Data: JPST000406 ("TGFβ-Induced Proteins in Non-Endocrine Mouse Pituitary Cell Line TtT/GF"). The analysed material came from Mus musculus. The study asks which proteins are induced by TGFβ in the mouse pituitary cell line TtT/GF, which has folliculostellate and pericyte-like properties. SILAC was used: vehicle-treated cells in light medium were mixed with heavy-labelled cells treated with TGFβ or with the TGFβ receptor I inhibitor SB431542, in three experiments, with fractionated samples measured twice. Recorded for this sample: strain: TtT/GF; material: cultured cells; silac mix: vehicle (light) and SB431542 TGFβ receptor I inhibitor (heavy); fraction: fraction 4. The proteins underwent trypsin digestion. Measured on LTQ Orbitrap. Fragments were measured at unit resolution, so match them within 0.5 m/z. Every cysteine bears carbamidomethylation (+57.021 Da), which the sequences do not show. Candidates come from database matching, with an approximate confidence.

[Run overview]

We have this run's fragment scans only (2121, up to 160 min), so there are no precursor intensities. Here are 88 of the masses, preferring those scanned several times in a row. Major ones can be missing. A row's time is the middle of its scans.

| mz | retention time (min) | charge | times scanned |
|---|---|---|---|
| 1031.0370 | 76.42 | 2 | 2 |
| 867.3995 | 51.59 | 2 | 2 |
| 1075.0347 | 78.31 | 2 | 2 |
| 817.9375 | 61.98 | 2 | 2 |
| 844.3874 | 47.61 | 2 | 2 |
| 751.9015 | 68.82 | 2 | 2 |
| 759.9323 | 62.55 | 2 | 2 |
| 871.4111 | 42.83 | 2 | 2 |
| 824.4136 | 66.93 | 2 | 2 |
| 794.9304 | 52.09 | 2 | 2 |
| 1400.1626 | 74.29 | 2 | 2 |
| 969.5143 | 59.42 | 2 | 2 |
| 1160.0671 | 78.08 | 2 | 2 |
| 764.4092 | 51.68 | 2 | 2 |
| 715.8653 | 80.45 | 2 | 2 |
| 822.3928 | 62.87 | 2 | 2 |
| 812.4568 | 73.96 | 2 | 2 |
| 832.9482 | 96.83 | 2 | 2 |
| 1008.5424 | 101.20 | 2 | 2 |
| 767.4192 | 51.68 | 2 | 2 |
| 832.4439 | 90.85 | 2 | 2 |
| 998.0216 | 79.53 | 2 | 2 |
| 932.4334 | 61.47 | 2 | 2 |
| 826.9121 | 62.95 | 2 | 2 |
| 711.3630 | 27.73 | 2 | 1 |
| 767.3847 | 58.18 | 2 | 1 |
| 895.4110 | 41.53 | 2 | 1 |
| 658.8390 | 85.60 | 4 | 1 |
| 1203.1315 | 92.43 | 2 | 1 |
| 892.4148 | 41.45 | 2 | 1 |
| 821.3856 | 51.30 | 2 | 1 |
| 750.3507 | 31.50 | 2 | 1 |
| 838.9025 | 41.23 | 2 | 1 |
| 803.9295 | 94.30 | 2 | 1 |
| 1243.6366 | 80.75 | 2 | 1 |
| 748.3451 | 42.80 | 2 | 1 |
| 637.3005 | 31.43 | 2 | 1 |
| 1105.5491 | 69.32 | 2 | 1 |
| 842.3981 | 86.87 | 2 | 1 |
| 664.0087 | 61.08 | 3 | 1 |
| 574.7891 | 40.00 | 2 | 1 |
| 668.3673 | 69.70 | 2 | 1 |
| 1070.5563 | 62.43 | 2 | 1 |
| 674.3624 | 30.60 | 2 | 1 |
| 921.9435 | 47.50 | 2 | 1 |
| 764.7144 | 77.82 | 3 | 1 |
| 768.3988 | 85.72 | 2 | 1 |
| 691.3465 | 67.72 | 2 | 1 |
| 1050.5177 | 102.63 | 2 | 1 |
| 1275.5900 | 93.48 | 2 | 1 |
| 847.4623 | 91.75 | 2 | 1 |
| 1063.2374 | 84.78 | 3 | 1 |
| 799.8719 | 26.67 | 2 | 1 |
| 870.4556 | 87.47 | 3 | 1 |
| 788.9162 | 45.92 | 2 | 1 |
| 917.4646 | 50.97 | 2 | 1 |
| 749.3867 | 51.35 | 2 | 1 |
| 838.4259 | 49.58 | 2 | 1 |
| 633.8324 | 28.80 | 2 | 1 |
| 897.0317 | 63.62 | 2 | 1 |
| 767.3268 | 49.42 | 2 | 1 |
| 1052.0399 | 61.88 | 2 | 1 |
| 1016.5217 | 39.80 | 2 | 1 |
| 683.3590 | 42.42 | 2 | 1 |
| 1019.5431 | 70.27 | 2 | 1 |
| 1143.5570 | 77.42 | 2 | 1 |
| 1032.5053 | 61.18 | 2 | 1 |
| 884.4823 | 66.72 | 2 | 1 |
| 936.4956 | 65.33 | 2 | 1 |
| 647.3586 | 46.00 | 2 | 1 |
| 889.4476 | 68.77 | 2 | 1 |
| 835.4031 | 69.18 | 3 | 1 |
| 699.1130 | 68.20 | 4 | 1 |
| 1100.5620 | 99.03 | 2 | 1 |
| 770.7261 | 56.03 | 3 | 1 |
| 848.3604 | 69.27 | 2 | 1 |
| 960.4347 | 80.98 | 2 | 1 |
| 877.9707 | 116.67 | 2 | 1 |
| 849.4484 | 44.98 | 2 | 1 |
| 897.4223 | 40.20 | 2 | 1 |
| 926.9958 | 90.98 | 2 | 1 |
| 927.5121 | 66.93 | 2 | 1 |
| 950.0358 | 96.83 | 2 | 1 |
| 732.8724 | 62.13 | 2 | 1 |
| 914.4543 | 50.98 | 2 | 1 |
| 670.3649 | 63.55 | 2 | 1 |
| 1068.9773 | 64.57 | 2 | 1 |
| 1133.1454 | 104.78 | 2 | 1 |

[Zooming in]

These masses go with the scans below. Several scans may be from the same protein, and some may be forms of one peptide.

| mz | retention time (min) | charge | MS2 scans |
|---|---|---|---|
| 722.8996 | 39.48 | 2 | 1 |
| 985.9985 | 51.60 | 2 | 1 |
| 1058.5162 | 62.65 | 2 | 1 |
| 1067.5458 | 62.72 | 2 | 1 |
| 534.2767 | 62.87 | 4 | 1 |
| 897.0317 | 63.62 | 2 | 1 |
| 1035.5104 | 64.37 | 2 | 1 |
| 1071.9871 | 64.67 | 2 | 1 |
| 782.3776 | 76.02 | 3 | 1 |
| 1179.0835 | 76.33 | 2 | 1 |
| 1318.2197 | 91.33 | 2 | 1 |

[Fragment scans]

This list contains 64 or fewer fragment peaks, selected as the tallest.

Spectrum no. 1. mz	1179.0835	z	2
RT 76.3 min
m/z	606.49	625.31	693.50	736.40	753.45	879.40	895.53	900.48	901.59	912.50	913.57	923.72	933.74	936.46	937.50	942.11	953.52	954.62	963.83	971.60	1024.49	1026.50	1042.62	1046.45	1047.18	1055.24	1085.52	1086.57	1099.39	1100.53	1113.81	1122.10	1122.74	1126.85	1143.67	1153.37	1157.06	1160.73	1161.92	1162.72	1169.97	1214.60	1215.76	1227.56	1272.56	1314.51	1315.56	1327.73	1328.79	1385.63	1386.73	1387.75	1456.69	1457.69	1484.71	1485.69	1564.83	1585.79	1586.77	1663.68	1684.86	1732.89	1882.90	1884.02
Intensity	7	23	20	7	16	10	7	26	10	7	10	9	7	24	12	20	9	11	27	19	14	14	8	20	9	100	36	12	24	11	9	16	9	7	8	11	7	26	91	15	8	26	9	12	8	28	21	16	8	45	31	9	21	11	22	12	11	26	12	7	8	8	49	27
Peak assignments:
y18^2: 1055.24
y16: 1882.90
y9: 1085.52
y16 iso1: 1884.02
y10: 1214.60
y13: 1585.79
y7: 900.48
y5: 625.31
y12: 1456.69
y16^2: 942.11
y8: 971.60
y6: 753.45
y11: 1327.73
y19^2: 1122.10
y9 iso1: 1086.57
y8-H2O: 953.52
y10 iso1: 1215.76
b11: 1272.56
b10: 1143.67
b15: 1732.89
y14: 1684.86
y11 iso1: 1328.79
parent-H2O^2: 1169.97
y6-NH3: 736.40
b16^2: 895.53
Match: NK(+6.02)PEPTVEEIENAFQGNLCR(+6.02) - very high
From: Xanthine dehydrogenase/oxidase (Xdh, Q00519)

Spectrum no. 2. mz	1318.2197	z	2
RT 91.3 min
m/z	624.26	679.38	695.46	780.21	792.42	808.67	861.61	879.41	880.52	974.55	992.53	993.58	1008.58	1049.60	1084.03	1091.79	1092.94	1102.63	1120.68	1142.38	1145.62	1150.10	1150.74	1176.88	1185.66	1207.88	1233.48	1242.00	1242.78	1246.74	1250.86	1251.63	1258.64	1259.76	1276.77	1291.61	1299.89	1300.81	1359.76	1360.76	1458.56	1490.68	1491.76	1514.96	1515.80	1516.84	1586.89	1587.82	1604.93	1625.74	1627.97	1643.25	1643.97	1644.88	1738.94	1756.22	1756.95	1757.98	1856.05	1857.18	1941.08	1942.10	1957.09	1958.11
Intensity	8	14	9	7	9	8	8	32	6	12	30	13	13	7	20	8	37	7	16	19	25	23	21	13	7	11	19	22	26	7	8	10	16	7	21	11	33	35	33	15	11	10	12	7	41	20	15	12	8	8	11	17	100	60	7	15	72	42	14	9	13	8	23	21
Peak assignments:
y17: 1643.97
y18: 1756.95
y17 iso1: 1644.88
y18 iso1: 1757.98
y15: 1515.80
y22^2: 1092.94
y13: 1359.76
b8: 879.41
b9: 992.53
y11: 1145.62
y20: 1957.09
y23^2: 1150.10
y20 iso1: 1958.11
b13: 1276.77
y15 iso1: 1516.84
y12 or b13-H2O: 1258.64
b11: 1120.68
y13 iso1: 1360.76
y16: 1586.89
y19: 1856.05
b6: 679.38
y10: 1008.58
b9 iso1: 993.58
b19: 1941.08
b9-H2O: 974.55
y16 iso1: 1587.82
y24^2: 1207.88
b16: 1627.97
b15: 1490.68
y7: 695.46
y19 iso1: 1857.18
y8: 808.67
b19 iso1: 1942.10
y17-H2O: 1625.74
y6: 624.26
b10: 1049.60
b11-H2O: 1102.63
b24^2: 1185.66
b8 iso1: 880.52
Match: SK(+6.02)DDQVTVIGAGVTLHEALAAAESLK(+6.02) - very high
From: Transketolase (Tkt, P40142)

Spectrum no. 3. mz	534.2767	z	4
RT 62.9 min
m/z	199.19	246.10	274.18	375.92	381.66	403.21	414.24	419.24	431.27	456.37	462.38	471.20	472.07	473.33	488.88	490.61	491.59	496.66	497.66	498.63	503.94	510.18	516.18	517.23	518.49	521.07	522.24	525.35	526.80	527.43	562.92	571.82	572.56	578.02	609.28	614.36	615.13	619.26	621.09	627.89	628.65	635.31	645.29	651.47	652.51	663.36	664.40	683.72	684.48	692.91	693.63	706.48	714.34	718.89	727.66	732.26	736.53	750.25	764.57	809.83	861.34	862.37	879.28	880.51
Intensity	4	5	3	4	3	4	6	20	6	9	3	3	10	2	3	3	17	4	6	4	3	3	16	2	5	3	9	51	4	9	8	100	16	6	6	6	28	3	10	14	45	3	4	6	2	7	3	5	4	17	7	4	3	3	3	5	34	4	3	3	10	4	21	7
Peak assignments:
y9^2: 571.82
y10^2: 628.65
y12^2: 736.53
b7: 879.28
y10^3: 419.24
y11^2: 692.91
y12^3: 491.59
b4: 516.18
b7-H2O: 861.34
y7^2: 472.07
y15^3: 621.09
y8-H2O^2: 527.43
y9-H2O^2: 562.92
b5: 663.36
a2: 246.10
b6-H2O: 732.26
b7-H2O iso1: 862.37
b6: 750.25
b3: 403.21
y13^2: 809.83
b5 iso1: 664.40
b2: 274.18
b4 iso1: 517.23
Match: CLELFSELAEDK(+6.02)ENYK(+6.02)K(+6.02) - very high
From: Heat shock protein HSP 90-beta (Hsp90ab1, P11499)

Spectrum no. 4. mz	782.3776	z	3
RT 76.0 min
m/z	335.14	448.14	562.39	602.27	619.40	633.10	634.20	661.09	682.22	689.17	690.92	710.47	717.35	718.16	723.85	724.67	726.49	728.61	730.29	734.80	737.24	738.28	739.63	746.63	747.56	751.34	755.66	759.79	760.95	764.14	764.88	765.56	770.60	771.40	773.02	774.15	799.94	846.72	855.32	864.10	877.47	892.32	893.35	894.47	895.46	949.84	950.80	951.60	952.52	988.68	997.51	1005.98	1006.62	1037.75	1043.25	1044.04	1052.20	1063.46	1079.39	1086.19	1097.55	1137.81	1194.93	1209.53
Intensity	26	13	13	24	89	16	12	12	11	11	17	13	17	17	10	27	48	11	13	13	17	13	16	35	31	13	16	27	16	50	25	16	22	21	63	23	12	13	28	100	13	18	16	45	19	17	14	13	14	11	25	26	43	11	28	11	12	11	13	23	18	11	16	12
Peak assignments:
b15^2: 864.10
y5: 619.40
b13^2: 726.49
y7: 894.47
y2: 335.14
b18^2: 1005.98
y5-NH3: 602.27
b19^2: 1086.19
b12^2: 690.92
b17^2: 949.84
y4: 562.39
b8-H2O or y7-NH3: 877.47
y18^2: 1052.20
b14^2: 799.94
Match: NKPEPTVEEIENAFQGNLCR - very high
From: Xanthine dehydrogenase/oxidase (Xdh, Q00519)

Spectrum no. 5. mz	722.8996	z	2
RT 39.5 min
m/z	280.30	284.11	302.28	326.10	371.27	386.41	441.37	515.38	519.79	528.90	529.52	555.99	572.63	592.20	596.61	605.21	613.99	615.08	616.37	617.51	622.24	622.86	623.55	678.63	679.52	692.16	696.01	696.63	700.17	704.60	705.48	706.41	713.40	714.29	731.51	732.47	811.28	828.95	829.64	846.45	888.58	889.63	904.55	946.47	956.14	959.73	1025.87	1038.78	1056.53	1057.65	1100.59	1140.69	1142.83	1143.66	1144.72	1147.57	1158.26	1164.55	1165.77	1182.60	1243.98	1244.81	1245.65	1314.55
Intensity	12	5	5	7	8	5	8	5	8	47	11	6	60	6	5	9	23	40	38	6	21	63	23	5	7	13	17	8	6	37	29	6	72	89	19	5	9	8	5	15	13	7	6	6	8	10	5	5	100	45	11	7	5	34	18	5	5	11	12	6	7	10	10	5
Peak assignments:
y9: 1056.53
y11^2: 622.86
y10^2: 572.63
y9^2: 528.90
y9 iso1: 1057.65
y5: 616.37
y10: 1143.66
y11-H2O^2: 613.99
y6: 731.51
y10 iso1: 1144.72
y7: 846.45
y11: 1244.81
y11 iso1: 1245.65
b8-H2O: 811.28
y9-H2O^2: 519.79
b4-H2O: 371.27
y12^2: 679.52
y5 iso1: 617.51
y3: 386.41
b3: 302.28
y6 iso1: 732.47
y4: 515.38
b3-H2O: 284.11
Match: SLTSPLDDTEVK(+6.02)K(+6.02) - very high
From: Vesicle-associated membrane protein-associated protein B (Vapb, Q9QY76)

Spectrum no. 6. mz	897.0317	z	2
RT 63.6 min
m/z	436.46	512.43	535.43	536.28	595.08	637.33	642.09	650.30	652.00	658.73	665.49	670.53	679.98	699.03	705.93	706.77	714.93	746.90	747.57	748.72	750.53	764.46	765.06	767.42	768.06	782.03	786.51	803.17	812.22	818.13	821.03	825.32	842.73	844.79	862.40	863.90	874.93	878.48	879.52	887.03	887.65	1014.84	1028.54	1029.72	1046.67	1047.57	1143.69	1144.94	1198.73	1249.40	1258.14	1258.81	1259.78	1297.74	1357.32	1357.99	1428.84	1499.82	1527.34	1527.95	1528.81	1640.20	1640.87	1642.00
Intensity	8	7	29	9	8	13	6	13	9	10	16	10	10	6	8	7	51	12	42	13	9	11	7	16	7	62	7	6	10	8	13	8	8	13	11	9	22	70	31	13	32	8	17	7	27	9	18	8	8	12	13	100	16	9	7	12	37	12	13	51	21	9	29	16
Peak assignments:
b11: 1258.81
y14^2: 782.03
b13^2: 714.93
b14: 1527.95
b6: 747.57
b13: 1428.84
parent-H2O^2: 887.65
y5: 535.43
b15: 1640.87
y10: 1046.67
b14 iso1: 1528.81
b10: 1143.69
b15 iso1: 1642.00
b11 iso1: 1259.78
b7: 844.79
b6 iso1: 748.72
b15^2: 821.03
y6: 650.30
b12: 1357.99
b14^2: 764.46
y10 iso1: 1047.57
y5 iso1: 536.28
b9: 1014.84
y4: 436.46
Match: TELLQR(+6.02)PGIEDVAVLK(+6.02) - very high
From: Early endosome antigen 1 (Eea1, Q8BL66)

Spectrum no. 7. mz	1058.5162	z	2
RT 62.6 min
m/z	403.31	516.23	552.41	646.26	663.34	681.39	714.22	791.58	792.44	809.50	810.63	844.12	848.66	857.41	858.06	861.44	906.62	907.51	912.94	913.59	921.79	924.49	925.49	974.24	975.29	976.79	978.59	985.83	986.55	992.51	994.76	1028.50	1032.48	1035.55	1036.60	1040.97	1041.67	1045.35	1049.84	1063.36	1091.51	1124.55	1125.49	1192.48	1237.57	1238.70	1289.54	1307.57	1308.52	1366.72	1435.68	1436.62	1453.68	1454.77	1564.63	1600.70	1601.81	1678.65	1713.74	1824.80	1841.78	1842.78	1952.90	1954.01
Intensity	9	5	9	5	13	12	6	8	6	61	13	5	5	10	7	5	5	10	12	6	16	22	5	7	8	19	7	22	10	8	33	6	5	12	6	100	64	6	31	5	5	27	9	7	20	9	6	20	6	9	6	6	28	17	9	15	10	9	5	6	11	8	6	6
Against scan 3, this peptide measures about 18.06 Da lighter. Recurring here: scan 3's b3, b4 and b5.
Peak assignments:
y6: 809.50
parent-H2O^2: 1049.84
y12: 1453.68
y9: 1124.55
y7: 924.49
y10: 1237.57
b11: 1307.57
y12 iso1: 1454.77
y15^2 or b15^2: 921.79
y13: 1600.70
b5: 663.34
y6 iso1: 810.63
y8-H2O or a9: 1035.55
y5: 681.39
b15: 1841.78
y7-NH3: 907.51
y13 iso1: 1601.81
y14^2: 857.41
b13: 1564.63
y9 iso1: 1125.49
y10 iso1: 1238.70
y11: 1366.72
b3: 403.31
b14: 1678.65
y4: 552.41
b15 iso1: 1842.78
b8: 992.51
b10: 1192.48
y16^2: 978.59
b11 iso1: 1308.52
b9-H2O: 1045.35
b11-H2O: 1289.54
b16-NH3 iso1: 1954.01
b16-NH3: 1952.90
b4: 516.23
b7-H2O: 861.44
y14: 1713.74
b9: 1063.36
b5-NH3: 646.26
y7 iso1: 925.49
Match: CLELFSELAEDKENYKK - very high
From: Heat shock protein HSP 90-beta (Hsp90ab1, P11499)

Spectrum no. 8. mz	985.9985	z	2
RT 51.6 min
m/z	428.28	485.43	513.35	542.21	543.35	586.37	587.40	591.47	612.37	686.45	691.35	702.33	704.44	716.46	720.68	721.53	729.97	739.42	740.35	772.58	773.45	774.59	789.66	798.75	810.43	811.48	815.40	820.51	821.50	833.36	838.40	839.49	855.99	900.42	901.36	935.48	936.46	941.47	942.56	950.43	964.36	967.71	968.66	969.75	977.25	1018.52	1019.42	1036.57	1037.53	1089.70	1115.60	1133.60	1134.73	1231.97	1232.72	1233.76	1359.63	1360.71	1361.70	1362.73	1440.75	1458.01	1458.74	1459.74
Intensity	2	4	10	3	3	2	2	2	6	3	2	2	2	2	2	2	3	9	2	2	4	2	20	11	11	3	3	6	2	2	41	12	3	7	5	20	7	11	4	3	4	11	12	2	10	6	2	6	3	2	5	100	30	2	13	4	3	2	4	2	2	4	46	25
Peak assignments:
y11: 1133.60
y14: 1458.74
b7 or y8: 838.40
y11 iso1: 1134.73
y14 iso1: 1459.74
b8 or y9: 935.48
y15-H2O^2: 789.66
y12: 1232.72
y15^2: 798.75
a7: 810.43
b4: 513.35
parent-H2O^2: 977.25
b6: 739.42
y6: 612.37
a4: 485.43
y12 iso1: 1233.76
y13: 1361.70
y16^2: 855.99
b12: 1359.63
y14^2: 729.97
b6 iso1: 740.35
y13 iso1: 1362.73
y14-H2O: 1440.75
b12 iso1: 1360.71
Match: LFDHPEVPTPPESASVSR(+6.02) - very high
From: Fatty acid synthase (Fasn, P19096)

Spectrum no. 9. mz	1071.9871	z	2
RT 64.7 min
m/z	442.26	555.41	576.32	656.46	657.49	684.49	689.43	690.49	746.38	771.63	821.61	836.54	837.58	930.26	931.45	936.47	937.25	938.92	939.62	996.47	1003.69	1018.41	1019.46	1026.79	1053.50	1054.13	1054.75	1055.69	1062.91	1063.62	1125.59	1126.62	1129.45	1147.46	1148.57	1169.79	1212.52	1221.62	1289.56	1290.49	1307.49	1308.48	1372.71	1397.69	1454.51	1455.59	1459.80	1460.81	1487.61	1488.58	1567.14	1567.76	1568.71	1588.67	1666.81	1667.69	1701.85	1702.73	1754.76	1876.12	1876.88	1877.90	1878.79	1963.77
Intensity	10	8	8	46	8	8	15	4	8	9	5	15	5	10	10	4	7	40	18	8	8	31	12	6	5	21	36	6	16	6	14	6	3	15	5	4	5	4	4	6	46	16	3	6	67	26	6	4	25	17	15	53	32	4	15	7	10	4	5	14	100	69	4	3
Peak assignments:
y15: 1876.88
y15 iso1: 1877.90
y11: 1454.51
y12: 1567.76
y10: 1307.49
y5: 656.46
y15^2: 938.92
y12 iso1: 1568.71
y8: 1018.41
y11 iso1: 1455.59
b12: 1487.61
b12 iso1: 1488.58
y10 iso1: 1308.48
parent-H2O^2: 1062.91
y9: 1147.46
b6: 689.43
b7: 836.54
y13: 1666.81
b9: 1125.59
y8 iso1: 1019.46
y7: 931.45
y3: 442.26
b14: 1701.85
y16^2: 1003.69
b5: 576.32
y5 iso1: 657.49
y4: 555.41
b8: 996.47
y13 iso1: 1667.69
y10-NH3: 1290.49
b9 iso1: 1126.62
y9 iso1: 1148.57
b7 iso1: 837.58
b10: 1212.52
b14 iso1: 1702.73
b13: 1588.67
b6 iso1: 690.49
y10-H2O: 1289.56
b11: 1372.71
y9-H2O: 1129.45
Match: HEPLVLFCESCDTLTCR(+6.02) - very high
From: Transcription intermediary factor 1-beta (Trim28, Q62318)

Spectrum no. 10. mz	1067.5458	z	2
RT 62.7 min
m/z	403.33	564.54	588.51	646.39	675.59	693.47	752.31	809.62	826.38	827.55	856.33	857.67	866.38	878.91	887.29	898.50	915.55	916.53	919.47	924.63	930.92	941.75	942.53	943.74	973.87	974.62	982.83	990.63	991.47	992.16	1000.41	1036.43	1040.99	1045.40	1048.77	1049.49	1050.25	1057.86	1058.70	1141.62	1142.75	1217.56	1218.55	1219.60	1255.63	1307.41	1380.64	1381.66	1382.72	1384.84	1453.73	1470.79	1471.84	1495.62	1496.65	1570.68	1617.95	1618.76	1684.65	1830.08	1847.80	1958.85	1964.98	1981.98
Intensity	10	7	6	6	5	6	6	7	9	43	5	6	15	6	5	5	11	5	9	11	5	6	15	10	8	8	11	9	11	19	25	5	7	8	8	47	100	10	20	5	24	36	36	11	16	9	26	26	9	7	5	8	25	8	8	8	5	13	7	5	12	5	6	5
Against scan 7, this peptide measures about 18.06 Da heavier. Recurring here: that scan's b3 and b11. Moved by the same mass: that scan's y6 to 827.55, y7 to 942.53, y9 to 1142.75, y10 to 1255.63, y11 to 1384.84.
Peak assignments:
y6: 827.55
y12: 1471.84
y9: 1142.75
parent-H2O^2: 1058.70
y10: 1255.63
y14^2: 866.38
y7: 942.53
y13: 1618.76
b15: 1847.80
b16^2: 991.47
b15^2 or y7-H2O: 924.63
b3: 403.33
b11: 1307.41
b9-H2O: 1045.40
b8-H2O: 974.62
b13: 1570.68
y11: 1384.84
y4: 564.54
b14: 1684.65
y6-H2O: 809.62
y14-H2O^2: 857.67
y5: 693.47
b16-NH3: 1964.98
y12-H2O: 1453.73
y15^2: 930.92
b16: 1981.98
Match: CLELFSELAEDK(+6.02)ENYK(+6.02)K(+6.02) - very high
From: Heat shock protein HSP 90-beta (Hsp90ab1, P11499)

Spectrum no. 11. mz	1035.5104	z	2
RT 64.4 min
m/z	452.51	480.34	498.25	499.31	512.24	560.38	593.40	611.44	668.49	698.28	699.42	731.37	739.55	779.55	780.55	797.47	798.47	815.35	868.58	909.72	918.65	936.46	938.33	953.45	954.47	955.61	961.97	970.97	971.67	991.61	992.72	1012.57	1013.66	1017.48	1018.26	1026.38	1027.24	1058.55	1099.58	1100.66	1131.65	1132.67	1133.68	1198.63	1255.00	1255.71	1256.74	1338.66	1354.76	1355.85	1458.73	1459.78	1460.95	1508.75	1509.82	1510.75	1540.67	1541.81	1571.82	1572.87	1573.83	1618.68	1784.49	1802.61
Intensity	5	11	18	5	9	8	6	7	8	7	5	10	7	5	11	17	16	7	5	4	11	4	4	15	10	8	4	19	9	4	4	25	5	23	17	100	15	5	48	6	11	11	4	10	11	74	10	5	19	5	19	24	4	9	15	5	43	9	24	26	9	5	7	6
Peak assignments:
parent-H2O^2: 1026.38
y13: 1255.71
y11: 1099.58
y15: 1540.67
y10: 1012.57
y14: 1354.76
b8-H2O: 797.47
b10-H2O: 953.45
b10-H2O iso1: 954.47
y13 iso1: 1256.74
y12: 1198.63
b6-H2O: 512.24
y15 iso1: 1541.81
b10: 971.67
y6: 668.49
b7-H2O: 698.28
b8: 815.35
y7: 739.55
y11 iso1: 1100.66
y14 iso1: 1355.85
b17: 1618.68
b11: 1058.55
y10 iso1: 1013.66
y8: 868.58
y4: 452.51
Match: GTNTGVWVGVSGSEASEALSR(+6.02) - very high
From: Fatty acid synthase (Fasn, P19096)

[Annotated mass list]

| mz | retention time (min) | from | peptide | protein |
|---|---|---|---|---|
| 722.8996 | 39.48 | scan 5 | SLTSPLDDTEVK(+6.02)K(+6.02) | Vapb |
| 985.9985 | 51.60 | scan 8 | LFDHPEVPTPPESASVSR(+6.02) | Fasn |
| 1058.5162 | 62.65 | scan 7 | CLELFSELAEDKENYKK | Hsp90ab1 |
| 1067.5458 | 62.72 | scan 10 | CLELFSELAEDK(+6.02)ENYK(+6.02)K(+6.02) | Hsp90ab1 |
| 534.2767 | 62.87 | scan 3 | CLELFSELAEDK(+6.02)ENYK(+6.02)K(+6.02) | Hsp90ab1 |
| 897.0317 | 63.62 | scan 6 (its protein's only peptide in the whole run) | TELLQR(+6.02)PGIEDVAVLK(+6.02) | Eea1 (rests on one peptide) |
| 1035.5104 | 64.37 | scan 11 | GTNTGVWVGVSGSEASEALSR(+6.02) | Fasn |
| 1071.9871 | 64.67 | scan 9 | HEPLVLFCESCDTLTCR(+6.02) | Trim28 |
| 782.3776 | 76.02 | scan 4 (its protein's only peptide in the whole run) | NKPEPTVEEIENAFQGNLCR | Xdh (rests on one peptide) |
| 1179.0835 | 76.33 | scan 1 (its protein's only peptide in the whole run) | NK(+6.02)PEPTVEEIENAFQGNLCR(+6.02) | Xdh (rests on one peptide) |
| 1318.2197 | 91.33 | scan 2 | SK(+6.02)DDQVTVIGAGVTLHEALAAAESLK(+6.02) | Tkt |

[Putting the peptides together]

- Scans 8 and 11: 2 peptides of Fatty acid synthase (Fasn, P19096). These scans cover residues 102-122 and 968-985 of its 2504 residues.